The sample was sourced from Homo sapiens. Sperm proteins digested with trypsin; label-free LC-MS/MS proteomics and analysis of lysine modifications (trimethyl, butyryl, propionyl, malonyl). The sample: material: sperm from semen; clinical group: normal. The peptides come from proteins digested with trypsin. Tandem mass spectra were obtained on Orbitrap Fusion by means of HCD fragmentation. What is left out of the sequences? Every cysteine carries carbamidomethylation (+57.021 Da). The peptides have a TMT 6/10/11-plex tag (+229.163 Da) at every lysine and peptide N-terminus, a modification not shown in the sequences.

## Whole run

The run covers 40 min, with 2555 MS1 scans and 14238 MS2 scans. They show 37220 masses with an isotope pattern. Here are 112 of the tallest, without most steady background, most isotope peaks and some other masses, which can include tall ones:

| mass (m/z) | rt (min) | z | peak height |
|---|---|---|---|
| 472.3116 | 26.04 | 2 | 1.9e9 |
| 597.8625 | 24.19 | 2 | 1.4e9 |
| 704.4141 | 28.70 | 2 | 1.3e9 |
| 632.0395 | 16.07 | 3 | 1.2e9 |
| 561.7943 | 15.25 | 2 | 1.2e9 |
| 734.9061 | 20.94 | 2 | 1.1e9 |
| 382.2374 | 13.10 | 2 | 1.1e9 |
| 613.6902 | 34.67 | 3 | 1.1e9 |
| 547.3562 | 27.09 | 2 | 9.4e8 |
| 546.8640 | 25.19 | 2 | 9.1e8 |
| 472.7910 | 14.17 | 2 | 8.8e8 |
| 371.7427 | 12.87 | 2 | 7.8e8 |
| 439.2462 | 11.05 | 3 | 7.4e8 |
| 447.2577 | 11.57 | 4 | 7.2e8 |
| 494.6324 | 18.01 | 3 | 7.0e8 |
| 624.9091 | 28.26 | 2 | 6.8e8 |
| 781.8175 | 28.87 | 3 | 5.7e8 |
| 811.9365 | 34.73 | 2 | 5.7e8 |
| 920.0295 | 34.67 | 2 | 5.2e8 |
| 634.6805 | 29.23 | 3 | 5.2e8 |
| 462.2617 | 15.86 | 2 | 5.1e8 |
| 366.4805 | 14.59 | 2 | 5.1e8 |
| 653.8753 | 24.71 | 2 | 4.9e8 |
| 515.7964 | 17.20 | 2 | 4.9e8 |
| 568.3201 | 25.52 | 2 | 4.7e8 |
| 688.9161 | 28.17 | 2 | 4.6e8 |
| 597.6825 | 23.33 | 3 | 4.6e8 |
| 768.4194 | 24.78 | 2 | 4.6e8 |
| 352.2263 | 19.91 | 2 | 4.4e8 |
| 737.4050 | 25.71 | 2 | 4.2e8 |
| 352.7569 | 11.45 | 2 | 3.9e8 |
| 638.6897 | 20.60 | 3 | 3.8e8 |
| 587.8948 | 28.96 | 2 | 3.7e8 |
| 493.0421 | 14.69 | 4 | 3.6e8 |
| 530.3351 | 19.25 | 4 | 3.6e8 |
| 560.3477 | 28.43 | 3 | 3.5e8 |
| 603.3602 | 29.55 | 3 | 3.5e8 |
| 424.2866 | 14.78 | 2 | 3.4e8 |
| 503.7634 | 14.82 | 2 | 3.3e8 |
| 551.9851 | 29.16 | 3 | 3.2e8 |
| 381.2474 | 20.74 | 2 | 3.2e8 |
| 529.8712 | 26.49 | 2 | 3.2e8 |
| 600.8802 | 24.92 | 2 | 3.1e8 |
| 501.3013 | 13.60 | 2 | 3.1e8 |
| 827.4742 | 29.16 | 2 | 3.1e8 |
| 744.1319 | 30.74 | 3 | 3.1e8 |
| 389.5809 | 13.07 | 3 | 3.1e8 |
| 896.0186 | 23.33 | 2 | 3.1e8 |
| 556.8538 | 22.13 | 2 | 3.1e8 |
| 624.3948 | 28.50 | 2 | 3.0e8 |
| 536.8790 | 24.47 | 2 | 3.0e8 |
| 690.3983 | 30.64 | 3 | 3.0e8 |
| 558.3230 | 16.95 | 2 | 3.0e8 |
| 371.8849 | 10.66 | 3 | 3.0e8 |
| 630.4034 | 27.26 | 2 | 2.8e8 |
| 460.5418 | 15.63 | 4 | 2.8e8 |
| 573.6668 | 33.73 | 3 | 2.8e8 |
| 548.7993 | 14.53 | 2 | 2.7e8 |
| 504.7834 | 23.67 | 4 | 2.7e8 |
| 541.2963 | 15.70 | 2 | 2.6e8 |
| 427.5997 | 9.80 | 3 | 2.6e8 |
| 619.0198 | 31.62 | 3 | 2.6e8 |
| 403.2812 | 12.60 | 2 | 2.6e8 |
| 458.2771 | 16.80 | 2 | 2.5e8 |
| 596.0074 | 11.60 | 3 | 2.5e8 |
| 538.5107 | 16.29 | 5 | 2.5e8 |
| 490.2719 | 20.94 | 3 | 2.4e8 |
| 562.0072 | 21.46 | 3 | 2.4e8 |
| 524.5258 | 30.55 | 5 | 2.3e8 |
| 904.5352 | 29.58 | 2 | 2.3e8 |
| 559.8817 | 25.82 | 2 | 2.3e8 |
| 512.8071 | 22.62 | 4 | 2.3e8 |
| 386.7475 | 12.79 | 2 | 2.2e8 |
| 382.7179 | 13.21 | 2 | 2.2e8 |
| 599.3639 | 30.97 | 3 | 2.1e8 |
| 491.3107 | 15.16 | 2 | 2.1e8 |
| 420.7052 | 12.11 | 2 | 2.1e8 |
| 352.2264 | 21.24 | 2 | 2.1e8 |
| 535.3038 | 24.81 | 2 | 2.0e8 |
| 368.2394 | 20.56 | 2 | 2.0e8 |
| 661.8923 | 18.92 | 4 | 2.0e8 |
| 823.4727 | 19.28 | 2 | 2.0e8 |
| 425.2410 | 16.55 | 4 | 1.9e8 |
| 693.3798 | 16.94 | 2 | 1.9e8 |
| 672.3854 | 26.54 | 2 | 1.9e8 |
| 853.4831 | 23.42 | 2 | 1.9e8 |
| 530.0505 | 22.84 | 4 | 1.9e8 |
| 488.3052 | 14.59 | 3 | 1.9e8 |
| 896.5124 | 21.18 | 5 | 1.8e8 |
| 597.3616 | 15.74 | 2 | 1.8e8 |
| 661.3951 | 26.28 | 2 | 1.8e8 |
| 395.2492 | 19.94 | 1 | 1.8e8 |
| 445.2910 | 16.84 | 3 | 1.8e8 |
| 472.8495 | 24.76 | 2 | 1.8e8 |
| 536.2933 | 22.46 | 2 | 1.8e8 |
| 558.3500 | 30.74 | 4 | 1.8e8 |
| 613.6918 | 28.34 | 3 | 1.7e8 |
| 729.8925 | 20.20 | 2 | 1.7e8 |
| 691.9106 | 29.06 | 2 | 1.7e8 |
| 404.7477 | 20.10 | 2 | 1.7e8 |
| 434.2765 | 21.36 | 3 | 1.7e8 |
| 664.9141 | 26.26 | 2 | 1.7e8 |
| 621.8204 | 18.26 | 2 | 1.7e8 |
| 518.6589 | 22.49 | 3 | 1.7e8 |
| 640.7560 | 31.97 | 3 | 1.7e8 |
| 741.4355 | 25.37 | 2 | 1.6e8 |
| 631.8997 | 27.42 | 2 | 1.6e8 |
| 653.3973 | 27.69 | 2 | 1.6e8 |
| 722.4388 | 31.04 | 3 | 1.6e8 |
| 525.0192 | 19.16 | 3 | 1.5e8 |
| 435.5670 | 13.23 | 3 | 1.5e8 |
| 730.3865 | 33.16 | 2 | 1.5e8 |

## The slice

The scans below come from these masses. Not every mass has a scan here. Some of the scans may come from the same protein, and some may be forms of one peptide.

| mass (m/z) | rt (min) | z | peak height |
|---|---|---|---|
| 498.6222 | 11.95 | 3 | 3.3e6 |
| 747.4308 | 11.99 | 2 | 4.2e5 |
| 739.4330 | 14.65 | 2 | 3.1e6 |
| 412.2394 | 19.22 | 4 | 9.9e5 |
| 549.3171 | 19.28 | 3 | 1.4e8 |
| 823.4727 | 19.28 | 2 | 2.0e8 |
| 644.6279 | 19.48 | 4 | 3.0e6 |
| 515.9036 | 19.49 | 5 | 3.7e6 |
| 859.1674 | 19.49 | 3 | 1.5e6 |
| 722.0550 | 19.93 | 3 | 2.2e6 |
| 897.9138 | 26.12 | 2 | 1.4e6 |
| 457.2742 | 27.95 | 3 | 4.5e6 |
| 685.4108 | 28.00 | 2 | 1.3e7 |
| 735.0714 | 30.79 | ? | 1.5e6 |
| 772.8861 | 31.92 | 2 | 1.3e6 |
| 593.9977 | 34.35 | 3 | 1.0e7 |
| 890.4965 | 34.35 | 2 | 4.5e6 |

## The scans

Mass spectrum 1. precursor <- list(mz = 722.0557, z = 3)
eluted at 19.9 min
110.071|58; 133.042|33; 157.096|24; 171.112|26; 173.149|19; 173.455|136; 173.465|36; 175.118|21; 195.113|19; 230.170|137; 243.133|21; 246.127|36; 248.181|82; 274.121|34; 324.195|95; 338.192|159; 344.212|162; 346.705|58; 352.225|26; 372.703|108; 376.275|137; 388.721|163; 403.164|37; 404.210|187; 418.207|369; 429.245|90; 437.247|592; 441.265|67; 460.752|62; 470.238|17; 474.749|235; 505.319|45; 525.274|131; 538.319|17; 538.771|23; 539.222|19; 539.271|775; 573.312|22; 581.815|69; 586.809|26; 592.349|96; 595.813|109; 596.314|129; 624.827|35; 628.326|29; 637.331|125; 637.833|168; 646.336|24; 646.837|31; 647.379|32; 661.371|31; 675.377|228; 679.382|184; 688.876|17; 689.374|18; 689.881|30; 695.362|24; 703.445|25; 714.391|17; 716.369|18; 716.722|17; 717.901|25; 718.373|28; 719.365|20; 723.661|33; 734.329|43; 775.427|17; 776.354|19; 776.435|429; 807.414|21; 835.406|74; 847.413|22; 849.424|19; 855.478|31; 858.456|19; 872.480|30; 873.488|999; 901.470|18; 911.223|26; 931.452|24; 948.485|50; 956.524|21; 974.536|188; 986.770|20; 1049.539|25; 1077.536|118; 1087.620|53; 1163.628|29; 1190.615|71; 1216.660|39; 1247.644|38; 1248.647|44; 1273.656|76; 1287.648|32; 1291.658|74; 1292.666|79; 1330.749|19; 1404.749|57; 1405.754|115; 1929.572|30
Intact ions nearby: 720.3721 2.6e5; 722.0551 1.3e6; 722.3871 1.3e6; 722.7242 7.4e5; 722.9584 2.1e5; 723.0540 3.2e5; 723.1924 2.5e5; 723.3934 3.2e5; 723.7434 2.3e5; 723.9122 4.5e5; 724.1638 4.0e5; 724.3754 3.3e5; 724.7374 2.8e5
Identified fragments: 376.275 is y1, 505.319 is y2, 592.349 is y3, 679.382 is y4, 776.435 is y5, 388.721 is y5(2+), 873.488 is y6, 437.247 is y6(2+), 974.536 is y7, 1087.620 is y8, 1216.660 is y9, 344.212 is b1, 441.265 is b2, 538.319 is b3, 675.377 is b4, 338.192 is b4(2+), 835.406 is b5, 418.207 is b5(2+), 948.485 is b6, 474.749 is b6(2+), 1077.536 is b7, 539.271 is b7(2+), 1190.615 is b8, 595.813 is b8(2+), 1291.658 is b9, 646.336 is b9(2+), 661.371 is y4-H2O, 855.478 is y6-H2O, 956.524 is y7-H2O, 586.809 is b8-H2O(2+), 1273.656 is b9-H2O, 637.331 is b9-H2O(2+), 647.379 is a4, 807.414 is a5, 1049.539 is a7, 195.113 is PP internal, 243.133 is LE internal, 246.127 is CL-CO internal, 274.121 is CL internal, 403.164 is CLE internal, 734.329 is PPHCLE internal, 110.071 is H immonium, 133.042 is C(cam) immonium, 230.170 is intact tag, 596.314 is b8(2+) iso1, 637.833 is b9-H2O(2+) iso1, 646.837 is b9(2+) iso1, 1292.666 is b9 iso1
Assignment: NPPHCLEITPPSSEK
Confidence in the match: 0.99
Competing matches: none close
Source protein: Outer dense fiber protein 2 (ODF2, Q5BJF6)

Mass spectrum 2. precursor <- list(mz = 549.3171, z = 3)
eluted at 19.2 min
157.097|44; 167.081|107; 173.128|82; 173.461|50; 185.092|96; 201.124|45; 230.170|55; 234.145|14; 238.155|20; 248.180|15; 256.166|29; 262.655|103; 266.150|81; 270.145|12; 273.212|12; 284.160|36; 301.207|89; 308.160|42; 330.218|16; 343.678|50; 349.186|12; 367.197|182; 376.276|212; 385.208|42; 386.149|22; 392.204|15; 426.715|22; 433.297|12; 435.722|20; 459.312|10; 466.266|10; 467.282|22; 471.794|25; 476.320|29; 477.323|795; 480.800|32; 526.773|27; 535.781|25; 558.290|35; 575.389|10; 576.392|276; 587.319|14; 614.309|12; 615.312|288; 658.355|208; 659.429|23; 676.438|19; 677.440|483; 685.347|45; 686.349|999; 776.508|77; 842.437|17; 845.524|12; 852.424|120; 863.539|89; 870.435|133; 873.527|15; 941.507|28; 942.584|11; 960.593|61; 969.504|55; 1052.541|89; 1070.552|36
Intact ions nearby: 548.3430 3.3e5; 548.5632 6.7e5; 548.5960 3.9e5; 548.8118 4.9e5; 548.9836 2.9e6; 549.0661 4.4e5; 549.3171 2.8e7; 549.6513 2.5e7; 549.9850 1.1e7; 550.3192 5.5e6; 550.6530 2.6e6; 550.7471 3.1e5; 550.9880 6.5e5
Identified fragments: 376.276 is y1, 477.323 is y2, 576.392 is y3, 677.440 is y4, 776.508 is y5, 863.539 is y6, 960.593 is y7, 480.800 is y7(2+), 301.207 is b1, 558.290 is b3, 615.312 is b4, 686.349 is b5, 870.435 is b7, 969.504 is b8, 1070.552 is b9, 459.312 is y2-H2O, 659.429 is y4-H2O, 330.218 is y4-H2O(2+), 845.524 is y6-H2O, 942.584 is y7-H2O, 471.794 is y7-H2O(2+), 852.424 is b7-H2O, 1052.541 is b9-H2O, 273.212 is a1, 587.319 is a4, 658.355 is a5, 842.437 is a7, 941.507 is a8, 157.097 is PS-CO internal, 167.081 is PS-H2O internal, 173.128 is VT-CO internal, 185.092 is PS internal, 201.124 is VT internal, 266.150 is PSV-H2O internal, 284.160 is PSV internal, 385.208 is PSVT internal, 386.149 is PCGA internal, 230.170 is intact tag
Assignment: APCGAPSVTVTK
Confidence in the match: 0.99
Competing matches: none close
Source protein: Outer dense fiber protein 2 (ODF2, Q5BJF6)

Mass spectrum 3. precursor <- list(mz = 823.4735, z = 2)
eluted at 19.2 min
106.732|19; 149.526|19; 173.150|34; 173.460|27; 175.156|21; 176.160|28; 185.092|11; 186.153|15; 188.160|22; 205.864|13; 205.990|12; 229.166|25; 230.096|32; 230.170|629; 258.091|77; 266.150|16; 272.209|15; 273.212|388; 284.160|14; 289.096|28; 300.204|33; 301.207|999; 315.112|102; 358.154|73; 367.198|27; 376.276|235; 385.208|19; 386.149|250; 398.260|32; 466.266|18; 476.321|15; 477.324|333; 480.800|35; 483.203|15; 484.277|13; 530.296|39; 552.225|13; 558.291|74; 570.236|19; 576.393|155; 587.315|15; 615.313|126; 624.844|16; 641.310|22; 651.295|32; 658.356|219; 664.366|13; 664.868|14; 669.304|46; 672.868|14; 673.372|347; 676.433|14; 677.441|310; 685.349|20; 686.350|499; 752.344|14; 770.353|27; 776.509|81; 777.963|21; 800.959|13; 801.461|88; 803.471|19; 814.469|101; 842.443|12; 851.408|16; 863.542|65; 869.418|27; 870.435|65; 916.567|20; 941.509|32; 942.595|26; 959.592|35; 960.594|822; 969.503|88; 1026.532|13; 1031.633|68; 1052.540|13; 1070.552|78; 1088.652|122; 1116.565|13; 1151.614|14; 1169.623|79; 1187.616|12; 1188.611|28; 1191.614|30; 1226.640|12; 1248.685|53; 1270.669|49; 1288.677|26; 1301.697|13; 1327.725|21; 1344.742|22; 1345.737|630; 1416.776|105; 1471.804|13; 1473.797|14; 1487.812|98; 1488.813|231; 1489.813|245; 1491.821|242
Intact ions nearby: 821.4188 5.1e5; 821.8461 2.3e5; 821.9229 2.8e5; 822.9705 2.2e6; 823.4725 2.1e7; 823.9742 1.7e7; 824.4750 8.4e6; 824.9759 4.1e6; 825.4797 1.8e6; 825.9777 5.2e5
The same neutral mass as scan 2, at another charge and at about the same time. The peaks in common include scan 2's y1, y2, y3, y4, y5, y6, y7 and y7(2+).
Identified fragments: 376.276 is y1, 477.324 is y2, 576.393 is y3, 677.441 is y4, 776.509 is y5, 863.542 is y6, 960.594 is y7, 480.800 is y7(2+), 1031.633 is y8, 1088.652 is y9, 1248.685 is y10, 624.844 is y10(2+), 1345.737 is y11, 673.372 is y11(2+), 301.207 is b1, 398.260 is b2, 558.291 is b3, 615.313 is b4, 686.350 is b5, 870.435 is b7, 969.503 is b8, 1070.552 is b9, 1169.623 is b10, 1270.669 is b11, 1327.725 is y11-H2O, 664.366 is y11-H2O(2+), 1052.540 is b9-H2O, 1151.614 is b10-H2O, 273.212 is a1, 530.296 is a3, 587.315 is a4, 658.356 is a5, 842.443 is a7, 941.509 is a8, 814.469 is precursor-H2O(2+), 185.092 is PS internal, 230.096 is PC-CO internal, 258.091 is PC internal, 266.150 is PSV-H2O internal, 284.160 is PSV internal, 289.096 is CGA internal, 315.112 is PCG internal, 385.208 is PSVT internal, 386.149 is PCGA internal, 483.203 is PCGAP internal, 484.277 is PSVTV internal, 570.236 is PCGAPS internal, 230.170 is intact tag, 664.868 is y11-H2O(2+) iso1
Assignment: APCGAPSVTVTK
Confidence in the match: 0.99
Competing matches: none close
Source protein: Outer dense fiber protein 2 (ODF2, Q5BJF6)

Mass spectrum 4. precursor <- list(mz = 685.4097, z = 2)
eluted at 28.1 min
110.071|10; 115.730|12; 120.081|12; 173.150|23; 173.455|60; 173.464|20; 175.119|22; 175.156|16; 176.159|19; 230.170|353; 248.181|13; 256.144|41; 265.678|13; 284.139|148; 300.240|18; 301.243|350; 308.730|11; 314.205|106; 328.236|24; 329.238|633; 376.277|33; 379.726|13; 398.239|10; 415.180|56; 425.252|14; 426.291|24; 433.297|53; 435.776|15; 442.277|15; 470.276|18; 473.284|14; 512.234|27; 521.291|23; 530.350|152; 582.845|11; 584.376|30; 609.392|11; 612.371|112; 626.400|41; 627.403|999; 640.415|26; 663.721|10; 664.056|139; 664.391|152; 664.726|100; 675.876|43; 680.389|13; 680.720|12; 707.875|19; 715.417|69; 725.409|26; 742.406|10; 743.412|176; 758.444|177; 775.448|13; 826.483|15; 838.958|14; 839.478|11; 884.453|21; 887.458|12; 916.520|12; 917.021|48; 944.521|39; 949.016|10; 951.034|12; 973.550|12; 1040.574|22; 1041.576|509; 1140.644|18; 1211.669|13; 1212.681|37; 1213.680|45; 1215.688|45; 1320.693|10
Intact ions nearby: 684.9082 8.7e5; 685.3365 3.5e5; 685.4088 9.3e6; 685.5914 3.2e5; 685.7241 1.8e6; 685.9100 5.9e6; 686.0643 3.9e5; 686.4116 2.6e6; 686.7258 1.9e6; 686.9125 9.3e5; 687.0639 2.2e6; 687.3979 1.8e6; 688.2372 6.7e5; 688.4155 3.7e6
Identified fragments: 376.277 is y1, 433.297 is y2, 530.350 is y3, 627.403 is y4, 314.205 is y4(2+), 758.444 is y5, 379.726 is y5(2+), 944.521 is y6, 1041.576 is y7, 521.291 is y7(2+), 329.238 is b1, 426.291 is b2, 612.371 is b3, 743.412 is b4, 609.392 is y4-H2O, 301.243 is a1, 584.376 is a3, 715.417 is a4, 256.144 is PW-CO internal, 284.139 is PW internal, 415.180 is PWM internal, 512.234 is PWMP internal, 230.170 is intact tag
Assignment: VPWMPPGK
Confidence in the match: 0.99
Competing matches: none close
Source protein: Outer dense fiber protein 2 (ODF2, Q5BJF6)

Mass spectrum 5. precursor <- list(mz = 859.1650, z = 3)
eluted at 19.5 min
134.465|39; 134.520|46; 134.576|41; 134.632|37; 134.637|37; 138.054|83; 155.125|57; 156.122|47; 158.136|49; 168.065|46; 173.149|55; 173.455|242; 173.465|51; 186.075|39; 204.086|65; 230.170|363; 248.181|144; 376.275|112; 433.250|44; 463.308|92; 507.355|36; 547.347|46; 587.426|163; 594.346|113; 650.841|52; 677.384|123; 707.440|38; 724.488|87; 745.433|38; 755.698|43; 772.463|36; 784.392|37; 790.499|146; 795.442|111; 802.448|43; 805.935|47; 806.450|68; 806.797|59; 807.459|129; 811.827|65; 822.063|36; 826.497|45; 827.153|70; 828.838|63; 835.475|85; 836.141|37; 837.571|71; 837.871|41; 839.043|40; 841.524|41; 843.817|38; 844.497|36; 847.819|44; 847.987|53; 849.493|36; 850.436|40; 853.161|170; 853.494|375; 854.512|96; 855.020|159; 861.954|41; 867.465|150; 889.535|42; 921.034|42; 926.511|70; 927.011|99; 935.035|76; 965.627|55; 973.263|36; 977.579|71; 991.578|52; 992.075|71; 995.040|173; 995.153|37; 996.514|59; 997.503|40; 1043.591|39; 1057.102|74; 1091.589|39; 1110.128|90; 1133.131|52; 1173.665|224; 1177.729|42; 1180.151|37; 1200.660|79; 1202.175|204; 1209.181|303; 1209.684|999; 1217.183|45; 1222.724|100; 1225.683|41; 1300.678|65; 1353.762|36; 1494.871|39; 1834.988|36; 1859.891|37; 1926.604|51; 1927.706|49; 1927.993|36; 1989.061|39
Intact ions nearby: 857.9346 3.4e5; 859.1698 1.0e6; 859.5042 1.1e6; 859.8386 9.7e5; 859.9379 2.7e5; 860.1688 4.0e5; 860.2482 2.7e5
Identified fragments: 376.275 is y1, 463.308 is y2, 594.346 is y3, 707.440 is y4, 867.465 is y5, 996.514 is y6, 1353.762 is y7, 677.384 is y7(2+), 805.935 is y9(2+), 926.511 is y11(2+), 1989.061 is y12, 995.040 is y12(2+), 587.426 is b1, 724.488 is b2, 837.571 is b3, 965.627 is b4, 547.347 is b5(2+), 1222.724 is b6, 790.499 is b7(2+), 855.020 is b8(2+), 935.035 is b9(2+), 991.578 is b10(2+), 1057.102 is b11(2+), 850.436 is y5-NH3, 1834.988 is y11-NH3, 853.161 is precursor-H2O(3+), 853.494 is precursor-NH3(3+), 230.170 is intact tag, 927.011 is y11(2+) iso1, 992.075 is b10(2+) iso1
Assignment: KHLQQEKECLMSK
Confidence in the match: 0.99
Competing matches: none close
Source protein: Outer dense fiber protein 2 (ODF2, Q5BJF6)

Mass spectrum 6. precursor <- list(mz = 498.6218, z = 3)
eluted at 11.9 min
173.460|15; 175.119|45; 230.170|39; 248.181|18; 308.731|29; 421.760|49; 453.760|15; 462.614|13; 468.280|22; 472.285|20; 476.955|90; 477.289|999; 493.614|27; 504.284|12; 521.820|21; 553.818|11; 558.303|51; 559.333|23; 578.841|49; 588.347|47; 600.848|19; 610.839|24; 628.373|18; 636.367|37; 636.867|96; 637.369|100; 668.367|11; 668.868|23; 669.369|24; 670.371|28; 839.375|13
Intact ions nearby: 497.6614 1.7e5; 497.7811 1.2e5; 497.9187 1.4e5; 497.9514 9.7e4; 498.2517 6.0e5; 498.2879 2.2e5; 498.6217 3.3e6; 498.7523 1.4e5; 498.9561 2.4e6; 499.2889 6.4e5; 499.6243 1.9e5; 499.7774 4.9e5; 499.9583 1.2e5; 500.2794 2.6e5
Identified fragments: 175.119 is y1, 588.347 is y5, 559.333 is y8(2+), 453.760 is b4(2+), 504.284 is b5(2+), 553.818 is b6(2+), 610.839 is b7(2+), 477.289 is precursor-CH4SO(3+), 230.170 is intact tag
Assignment: M[+15.9949]KGDTVNVR
Confidence in the match: 0.90
Competing matches: none close
Source protein: Outer dense fiber protein 2 (ODF2, Q5BJF6)

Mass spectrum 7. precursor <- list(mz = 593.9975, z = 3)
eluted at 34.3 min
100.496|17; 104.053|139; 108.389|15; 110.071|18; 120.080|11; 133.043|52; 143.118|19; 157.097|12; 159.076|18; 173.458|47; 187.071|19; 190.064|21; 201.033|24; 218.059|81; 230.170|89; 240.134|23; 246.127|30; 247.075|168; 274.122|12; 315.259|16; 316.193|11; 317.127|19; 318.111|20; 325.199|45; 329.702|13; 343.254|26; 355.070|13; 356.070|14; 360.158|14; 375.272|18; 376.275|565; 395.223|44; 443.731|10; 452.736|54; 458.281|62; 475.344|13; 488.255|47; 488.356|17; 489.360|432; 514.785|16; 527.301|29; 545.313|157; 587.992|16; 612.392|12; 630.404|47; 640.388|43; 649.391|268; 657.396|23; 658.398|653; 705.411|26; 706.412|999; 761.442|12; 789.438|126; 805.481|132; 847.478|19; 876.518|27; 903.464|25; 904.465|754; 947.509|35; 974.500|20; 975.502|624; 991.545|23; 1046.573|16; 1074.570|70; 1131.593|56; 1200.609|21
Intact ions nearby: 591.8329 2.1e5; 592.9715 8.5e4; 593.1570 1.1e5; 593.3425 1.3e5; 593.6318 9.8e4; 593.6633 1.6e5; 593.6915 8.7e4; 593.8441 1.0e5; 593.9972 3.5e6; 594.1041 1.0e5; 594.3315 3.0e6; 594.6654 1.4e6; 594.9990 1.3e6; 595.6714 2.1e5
Identified fragments: 376.275 is y1, 489.360 is y2, 649.391 is y3, 325.199 is y3(2+), 706.412 is y4, 805.481 is y5, 876.518 is y6, 991.545 is y7, 343.254 is b1, 458.281 is b2, 545.313 is b3, 658.398 is b4, 789.438 is b5, 904.465 is b6, 975.502 is b7, 1074.570 is b8, 1131.593 is b9, 527.301 is b3-H2O, 640.388 is b4-H2O, 315.259 is a1, 630.404 is a4, 761.442 is a5, 947.509 is a7, 1046.573 is a8, 587.992 is precursor-H2O(3+), 157.097 is VG internal, 159.076 is N[+0.9840]A-CO internal, 187.071 is N[+0.9840]A internal, 190.064 is GC-CO internal, 218.059 is GC internal, 246.127 is CL-CO internal, 247.075 is MN[+0.9840] internal, 274.122 is CL internal, 317.127 is VGC internal, 318.111 is MN[+0.9840]A internal, 360.158 is LMN[+0.9840] internal, 104.053 is M immonium, 133.043 is C(cam) immonium, 230.170 is intact tag
Assignment: IDSLMN[+0.9840]AVGCLK
Confidence in the match: 0.99
Competing matches: none close
Source protein: Outer dense fiber protein 2 (ODF2, Q5BJF6)

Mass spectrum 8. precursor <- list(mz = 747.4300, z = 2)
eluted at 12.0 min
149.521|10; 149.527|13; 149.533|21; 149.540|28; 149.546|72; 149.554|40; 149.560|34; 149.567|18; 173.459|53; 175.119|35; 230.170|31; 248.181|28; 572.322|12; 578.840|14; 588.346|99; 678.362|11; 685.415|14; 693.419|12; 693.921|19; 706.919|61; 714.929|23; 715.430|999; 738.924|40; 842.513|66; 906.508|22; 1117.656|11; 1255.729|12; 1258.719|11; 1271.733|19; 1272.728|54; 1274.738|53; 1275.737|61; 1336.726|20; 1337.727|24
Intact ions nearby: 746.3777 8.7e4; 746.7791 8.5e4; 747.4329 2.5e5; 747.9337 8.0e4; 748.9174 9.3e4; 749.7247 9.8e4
Identified fragments: 175.119 is y1, 588.346 is y5, 1117.656 is y8, 906.508 is b4, 842.513 is b4-CH4SO, 715.430 is precursor-CH4SO(2+), 738.924 is precursor-NH3(2+), 230.170 is intact tag
Assignment: M[+15.9949]KGDTVNVR
Confidence in the match: 0.90
Competing matches: none close
Source protein: Outer dense fiber protein 2 (ODF2, Q5BJF6)

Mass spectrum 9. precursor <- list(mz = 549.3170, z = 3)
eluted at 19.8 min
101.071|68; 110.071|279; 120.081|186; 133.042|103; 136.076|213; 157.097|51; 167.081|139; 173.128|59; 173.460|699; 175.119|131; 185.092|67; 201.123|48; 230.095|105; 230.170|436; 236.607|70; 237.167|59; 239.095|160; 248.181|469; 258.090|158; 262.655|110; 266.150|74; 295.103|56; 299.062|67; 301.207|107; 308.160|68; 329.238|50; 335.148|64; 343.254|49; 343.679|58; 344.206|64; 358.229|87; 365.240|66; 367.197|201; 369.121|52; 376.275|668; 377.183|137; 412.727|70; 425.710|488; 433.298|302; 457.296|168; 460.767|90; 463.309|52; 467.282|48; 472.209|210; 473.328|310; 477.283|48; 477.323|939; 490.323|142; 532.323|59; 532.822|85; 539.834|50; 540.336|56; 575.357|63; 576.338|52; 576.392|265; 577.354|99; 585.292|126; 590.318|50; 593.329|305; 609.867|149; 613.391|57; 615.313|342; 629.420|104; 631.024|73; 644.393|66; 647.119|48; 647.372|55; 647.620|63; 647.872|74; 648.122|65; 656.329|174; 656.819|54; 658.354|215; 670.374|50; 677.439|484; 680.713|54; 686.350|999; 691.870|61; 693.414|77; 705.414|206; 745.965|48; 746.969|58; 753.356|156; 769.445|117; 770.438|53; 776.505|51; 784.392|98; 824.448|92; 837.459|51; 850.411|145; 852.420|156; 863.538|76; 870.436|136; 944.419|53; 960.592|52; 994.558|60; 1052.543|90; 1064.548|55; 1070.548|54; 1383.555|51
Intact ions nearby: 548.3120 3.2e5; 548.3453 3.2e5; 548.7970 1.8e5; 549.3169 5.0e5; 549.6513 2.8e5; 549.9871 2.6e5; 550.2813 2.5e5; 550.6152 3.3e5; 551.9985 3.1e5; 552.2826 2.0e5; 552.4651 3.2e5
Same precursor as scan 2. Recurring here: scan 2's b9, y1, y2, y3, y4, y5, y6 and y7.
Identified fragments: 376.275 is y1, 477.323 is y2, 576.392 is y3, 677.439 is y4, 776.505 is y5, 863.538 is y6, 960.592 is y7, 301.207 is b1, 615.313 is b4, 686.350 is b5, 870.436 is b7, 1070.548 is b9, 852.420 is b7-H2O, 1052.543 is b9-H2O, 658.354 is a5, 133.042 is C(cam) immonium, 230.170 is intact tag
Assignment: APCGAPSVTVTK
Confidence in the match: 0.99
Competing matches: none close
Source protein: Outer dense fiber protein 2 (ODF2, Q5BJF6)

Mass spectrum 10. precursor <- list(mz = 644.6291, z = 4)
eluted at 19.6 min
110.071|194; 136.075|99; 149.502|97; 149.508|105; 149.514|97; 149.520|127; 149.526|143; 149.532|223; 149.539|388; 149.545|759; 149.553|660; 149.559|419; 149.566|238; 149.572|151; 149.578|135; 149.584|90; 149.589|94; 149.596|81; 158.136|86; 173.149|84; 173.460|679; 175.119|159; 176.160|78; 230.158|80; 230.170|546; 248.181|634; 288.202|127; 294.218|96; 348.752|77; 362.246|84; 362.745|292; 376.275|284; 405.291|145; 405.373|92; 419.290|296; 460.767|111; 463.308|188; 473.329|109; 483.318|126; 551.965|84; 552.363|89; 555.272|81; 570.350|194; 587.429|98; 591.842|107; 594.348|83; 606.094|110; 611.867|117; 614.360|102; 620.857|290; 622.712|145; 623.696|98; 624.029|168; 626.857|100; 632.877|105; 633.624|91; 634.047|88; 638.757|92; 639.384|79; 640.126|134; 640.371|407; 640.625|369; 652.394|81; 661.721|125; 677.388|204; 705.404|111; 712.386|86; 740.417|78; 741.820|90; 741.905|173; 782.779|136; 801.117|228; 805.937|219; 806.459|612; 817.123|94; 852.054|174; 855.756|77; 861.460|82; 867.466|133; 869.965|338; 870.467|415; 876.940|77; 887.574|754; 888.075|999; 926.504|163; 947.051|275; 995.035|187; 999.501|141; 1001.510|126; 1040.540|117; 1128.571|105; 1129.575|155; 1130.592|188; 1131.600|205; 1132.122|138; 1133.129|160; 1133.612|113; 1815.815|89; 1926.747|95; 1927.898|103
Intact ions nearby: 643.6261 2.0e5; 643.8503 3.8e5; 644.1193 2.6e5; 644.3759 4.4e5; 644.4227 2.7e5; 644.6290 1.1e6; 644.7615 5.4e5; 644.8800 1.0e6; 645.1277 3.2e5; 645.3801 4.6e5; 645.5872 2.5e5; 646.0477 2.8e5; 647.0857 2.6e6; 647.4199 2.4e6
The same neutral mass as scan 5, in a different charge state and at about the same time. The peaks in common include that scan's y1, y2, y3, y5, y7(2+), y9(2+), y11(2+) and y12(2+).
Identified fragments: 376.275 is y1, 463.308 is y2, 594.348 is y3, 867.466 is y5, 677.388 is y7(2+), 741.905 is y8(2+), 805.937 is y9(2+), 869.965 is y10(2+), 926.504 is y11(2+), 995.035 is y12(2+), 587.429 is b1, 294.218 is b1(2+), 362.745 is b2(2+), 419.290 is b3(2+), 483.318 is b4(2+), 611.867 is b6(2+), 570.350 is b8(3+), 623.696 is b9(3+), 861.460 is y10-NH3(2+), 640.126 is precursor-H2O(4+), 640.371 is precursor-NH3(4+), 110.071 is H immonium, 230.170 is intact tag, 624.029 is b9(3+) iso1, 640.625 is precursor-NH3(4+) iso1, 870.467 is y10(2+) iso1
Assignment: KHLQQEKECLMSK
Confidence in the match: 0.99
Competing matches: none close
Source protein: Outer dense fiber protein 2 (ODF2, Q5BJF6)

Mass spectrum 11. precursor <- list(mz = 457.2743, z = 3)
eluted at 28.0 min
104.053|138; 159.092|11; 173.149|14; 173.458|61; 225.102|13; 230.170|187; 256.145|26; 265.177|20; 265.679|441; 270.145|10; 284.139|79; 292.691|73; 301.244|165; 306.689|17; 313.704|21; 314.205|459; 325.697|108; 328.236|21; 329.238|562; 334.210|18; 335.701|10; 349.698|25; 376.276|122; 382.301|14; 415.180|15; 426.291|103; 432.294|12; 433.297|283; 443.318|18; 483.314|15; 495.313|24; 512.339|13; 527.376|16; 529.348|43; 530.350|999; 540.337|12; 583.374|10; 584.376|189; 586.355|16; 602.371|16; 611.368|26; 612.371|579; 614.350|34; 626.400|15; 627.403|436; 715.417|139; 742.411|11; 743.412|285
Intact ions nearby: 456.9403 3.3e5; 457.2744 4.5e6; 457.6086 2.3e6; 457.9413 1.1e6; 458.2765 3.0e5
Same neutral mass as scan 4, in a different charge state and at about the same time. The peaks in common include scan 4's b2, b3, b4, y1, y2, y3, y4 and y4(2+).
Identified fragments: 376.276 is y1, 433.297 is y2, 530.350 is y3, 265.679 is y3(2+), 627.403 is y4, 314.205 is y4(2+), 329.238 is b1, 426.291 is b2, 612.371 is b3, 743.412 is b4, 512.339 is y3-H2O, 301.244 is a1, 584.376 is a3, 715.417 is a4, 256.145 is PW-CO internal, 284.139 is PW internal, 415.180 is PWM internal, 104.053 is M immonium, 159.092 is W immonium, 230.170 is intact tag
Assignment: VPWMPPGK
Confidence in the match: 0.99
Competing matches: none close
Source protein: Outer dense fiber protein 2 (ODF2, Q5BJF6)

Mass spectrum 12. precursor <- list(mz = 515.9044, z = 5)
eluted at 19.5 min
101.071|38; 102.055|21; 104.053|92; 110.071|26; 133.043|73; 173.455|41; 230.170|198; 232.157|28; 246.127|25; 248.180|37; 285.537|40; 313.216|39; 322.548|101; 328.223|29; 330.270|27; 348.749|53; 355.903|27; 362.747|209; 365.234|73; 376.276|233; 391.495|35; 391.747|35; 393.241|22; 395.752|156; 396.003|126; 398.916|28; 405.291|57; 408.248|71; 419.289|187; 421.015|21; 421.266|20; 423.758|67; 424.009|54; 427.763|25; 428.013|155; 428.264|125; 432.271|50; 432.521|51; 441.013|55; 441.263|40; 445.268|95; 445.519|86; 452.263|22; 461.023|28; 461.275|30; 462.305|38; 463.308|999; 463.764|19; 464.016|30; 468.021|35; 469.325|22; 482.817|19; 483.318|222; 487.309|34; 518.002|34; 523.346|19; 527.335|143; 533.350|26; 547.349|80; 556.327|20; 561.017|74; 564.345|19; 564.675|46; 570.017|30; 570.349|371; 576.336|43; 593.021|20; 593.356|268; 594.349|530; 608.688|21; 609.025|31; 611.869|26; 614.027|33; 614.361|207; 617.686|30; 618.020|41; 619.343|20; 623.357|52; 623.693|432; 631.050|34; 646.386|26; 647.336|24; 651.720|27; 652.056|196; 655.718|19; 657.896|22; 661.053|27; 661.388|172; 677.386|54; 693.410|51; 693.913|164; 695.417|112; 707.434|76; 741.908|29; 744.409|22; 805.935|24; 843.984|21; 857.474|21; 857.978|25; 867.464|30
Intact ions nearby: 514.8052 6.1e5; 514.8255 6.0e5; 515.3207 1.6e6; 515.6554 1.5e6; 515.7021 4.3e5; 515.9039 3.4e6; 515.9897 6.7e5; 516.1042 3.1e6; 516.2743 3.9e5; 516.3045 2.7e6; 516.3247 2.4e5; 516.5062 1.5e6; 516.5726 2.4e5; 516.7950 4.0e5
Same neutral mass as scan 10, at another charge and at about the same time. Shared peaks include that scan's b9(3+), y1, y2, y3, y5, y7(2+), y8(2+) and y9(2+).
Identified fragments: 376.276 is y1, 463.308 is y2, 232.157 is y2(2+), 594.349 is y3, 707.434 is y4, 867.464 is y5, 677.386 is y7(2+), 741.908 is y8(2+), 805.935 is y9(2+), 362.747 is b2(2+), 419.289 is b3(2+), 483.318 is b4(2+), 322.548 is b4(3+), 547.349 is b5(2+), 365.234 is b5(3+), 611.869 is b6(2+), 408.248 is b6(3+), 527.335 is b7(3+), 570.349 is b8(3+), 623.693 is b9(3+), 661.388 is b10(3+), 576.336 is y3-H2O, 487.309 is EK internal, 647.336 is KEC internal, 744.409 is QEKE internal, 101.071 is Q immonium, 102.055 is E immonium, 104.053 is M immonium, 110.071 is H immonium, 133.043 is C(cam) immonium, 230.170 is intact tag
Assignment: KHLQQEKECLMSK
Confidence in the match: 0.99
Competing matches: none close
Source protein: Outer dense fiber protein 2 (ODF2, Q5BJF6)

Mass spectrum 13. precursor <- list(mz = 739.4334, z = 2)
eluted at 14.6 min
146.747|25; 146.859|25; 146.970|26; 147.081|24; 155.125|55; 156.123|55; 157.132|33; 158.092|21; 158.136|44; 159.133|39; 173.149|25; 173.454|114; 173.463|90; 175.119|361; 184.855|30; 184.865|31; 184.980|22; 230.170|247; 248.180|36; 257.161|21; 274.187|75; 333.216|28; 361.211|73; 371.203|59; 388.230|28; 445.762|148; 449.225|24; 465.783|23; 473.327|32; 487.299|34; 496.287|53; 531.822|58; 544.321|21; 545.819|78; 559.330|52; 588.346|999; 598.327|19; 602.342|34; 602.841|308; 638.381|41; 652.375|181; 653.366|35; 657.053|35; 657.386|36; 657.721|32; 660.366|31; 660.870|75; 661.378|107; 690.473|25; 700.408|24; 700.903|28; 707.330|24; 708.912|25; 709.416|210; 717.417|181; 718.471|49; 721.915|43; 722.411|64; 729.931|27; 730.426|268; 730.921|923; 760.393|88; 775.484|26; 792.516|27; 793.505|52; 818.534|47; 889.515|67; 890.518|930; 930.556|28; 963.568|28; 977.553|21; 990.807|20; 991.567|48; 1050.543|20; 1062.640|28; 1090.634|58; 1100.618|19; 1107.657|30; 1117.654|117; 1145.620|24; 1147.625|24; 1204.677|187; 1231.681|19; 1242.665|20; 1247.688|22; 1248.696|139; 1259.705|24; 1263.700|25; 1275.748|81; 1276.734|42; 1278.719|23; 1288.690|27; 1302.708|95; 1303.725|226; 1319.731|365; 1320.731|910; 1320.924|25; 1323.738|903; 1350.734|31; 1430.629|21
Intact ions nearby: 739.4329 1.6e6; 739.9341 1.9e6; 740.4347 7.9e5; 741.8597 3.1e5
Relative to scan 6, the neutral mass is about 15.99 Da lighter. Shared peaks include scan 6's y1, y5 and y8(2+). Moved by the same mass, divided by the ion's charge: scan 6's b4(2+) to 445.762, b5(2+) to 496.287, b6(2+) to 545.819, b7(2+) to 602.841.
Identified fragments: 175.119 is y1, 274.187 is y2, 388.230 is y3, 487.299 is y4, 588.346 is y5, 760.393 is y7, 1117.654 is y8, 559.330 is y8(2+), 361.211 is b1, 718.471 is b2, 775.484 is b3, 890.518 is b4, 445.762 is b4(2+), 991.567 is b5, 496.287 is b5(2+), 1090.634 is b6, 545.819 is b6(2+), 1204.677 is b7, 602.841 is b7(2+), 652.375 is b8(2+), 158.092 is y1-NH3, 257.161 is y2-NH3, 371.203 is y3-NH3, 1100.618 is y8-NH3, 333.216 is a1, 690.473 is a2, 963.568 is a5, 1062.640 is a6, 730.426 is precursor-H2O(2+), 730.921 is precursor-NH3(2+), 230.170 is intact tag
Assignment: MKGDTVNVR
Confidence in the match: 0.99
Competing matches: none close
Source protein: Outer dense fiber protein 2 (ODF2, Q5BJF6)

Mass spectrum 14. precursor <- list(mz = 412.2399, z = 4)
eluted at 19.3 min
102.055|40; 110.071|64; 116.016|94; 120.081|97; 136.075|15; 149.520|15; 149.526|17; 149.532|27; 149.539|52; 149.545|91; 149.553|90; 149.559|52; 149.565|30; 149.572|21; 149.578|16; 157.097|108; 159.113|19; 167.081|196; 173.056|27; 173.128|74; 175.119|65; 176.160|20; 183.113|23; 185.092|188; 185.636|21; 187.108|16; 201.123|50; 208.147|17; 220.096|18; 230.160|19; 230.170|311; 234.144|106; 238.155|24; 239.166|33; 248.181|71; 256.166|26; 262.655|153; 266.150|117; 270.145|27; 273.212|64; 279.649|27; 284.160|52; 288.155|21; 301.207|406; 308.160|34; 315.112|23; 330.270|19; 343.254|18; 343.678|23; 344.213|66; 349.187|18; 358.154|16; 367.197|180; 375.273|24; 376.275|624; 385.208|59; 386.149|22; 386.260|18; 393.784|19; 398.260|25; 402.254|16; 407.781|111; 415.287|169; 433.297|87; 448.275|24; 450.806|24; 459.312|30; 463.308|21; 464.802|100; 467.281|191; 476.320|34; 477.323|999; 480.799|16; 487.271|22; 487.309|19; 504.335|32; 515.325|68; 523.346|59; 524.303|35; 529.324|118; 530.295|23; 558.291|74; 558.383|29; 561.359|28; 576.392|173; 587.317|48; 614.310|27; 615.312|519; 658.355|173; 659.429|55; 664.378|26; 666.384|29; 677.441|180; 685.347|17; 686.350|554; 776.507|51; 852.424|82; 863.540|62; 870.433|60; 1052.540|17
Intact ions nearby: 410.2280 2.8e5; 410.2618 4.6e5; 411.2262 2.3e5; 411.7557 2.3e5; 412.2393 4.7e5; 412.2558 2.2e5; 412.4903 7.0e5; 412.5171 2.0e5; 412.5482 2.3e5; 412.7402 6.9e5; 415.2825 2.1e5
The same neutral mass as scan 2, at another charge and at about the same time. Recurring here: that scan's b7, y1, y2, y3, y4, y5, y6 and y7(2+).
Identified fragments: 376.275 is y1, 477.323 is y2, 239.166 is y2(2+), 576.392 is y3, 677.441 is y4, 776.507 is y5, 863.540 is y6, 480.799 is y7(2+), 301.207 is b1, 398.260 is b2, 558.291 is b3, 615.312 is b4, 686.350 is b5, 870.433 is b7, 459.312 is y2-H2O, 230.160 is y2-H2O(2+), 558.383 is y3-H2O, 659.429 is y4-H2O, 852.424 is b7-H2O, 1052.540 is b9-H2O, 273.212 is a1, 530.295 is a3, 587.317 is a4, 658.355 is a5, 157.097 is PS-CO internal, 159.113 is SV-CO internal, 167.081 is PS-H2O internal, 173.128 is VT-CO internal, 183.113 is VT-H2O internal, 185.092 is PS internal, 187.108 is SV internal, 201.123 is VT internal, 266.150 is PSV-H2O internal, 270.145 is SVT-H2O internal, 284.160 is PSV internal, 288.155 is SVT internal, 315.112 is PCG internal, 385.208 is PSVT internal, 386.149 is PCGA internal, 230.170 is intact tag
Assignment: APCGAPSVTVTK
Confidence in the match: 0.99
Competing matches: none close
Source protein: Outer dense fiber protein 2 (ODF2, Q5BJF6)

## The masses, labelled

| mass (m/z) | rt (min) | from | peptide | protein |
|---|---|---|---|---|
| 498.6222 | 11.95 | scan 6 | M[+15.9949]KGDTVNVR | ODF2 |
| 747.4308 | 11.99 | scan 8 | M[+15.9949]KGDTVNVR | ODF2 |
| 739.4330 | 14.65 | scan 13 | MKGDTVNVR | ODF2 |
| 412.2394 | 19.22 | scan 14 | APCGAPSVTVTK | ODF2 |
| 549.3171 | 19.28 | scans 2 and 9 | APCGAPSVTVTK | ODF2 |
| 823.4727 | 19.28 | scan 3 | APCGAPSVTVTK | ODF2 |
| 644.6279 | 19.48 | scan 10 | KHLQQEKECLMSK | ODF2 |
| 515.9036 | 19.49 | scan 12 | KHLQQEKECLMSK | ODF2 |
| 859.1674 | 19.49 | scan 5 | KHLQQEKECLMSK | ODF2 |
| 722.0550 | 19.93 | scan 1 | NPPHCLEITPPSSEK | ODF2 |
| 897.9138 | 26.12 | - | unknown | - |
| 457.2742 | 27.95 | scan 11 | VPWMPPGK | ODF2 |
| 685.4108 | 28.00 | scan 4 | VPWMPPGK | ODF2 |
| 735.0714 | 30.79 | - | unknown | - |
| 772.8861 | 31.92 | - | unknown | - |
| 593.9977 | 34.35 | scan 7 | IDSLMN[+0.9840]AVGCLK | ODF2 |
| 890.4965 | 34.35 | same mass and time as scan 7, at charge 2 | IDSLMN[+0.9840]AVGCLK | ODF2 |

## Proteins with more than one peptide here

- Scans 1, 2, 3, 4, 5, 6, 7, 8, 9, 10, 11, 12, 13 and 14: 6 peptides of Outer dense fiber protein 2 (ODF2, Q5BJF6). These scans cover residues 31-42, 48-56, 65-72, 84-98, 127-138 and 198-210 of its 829 residues.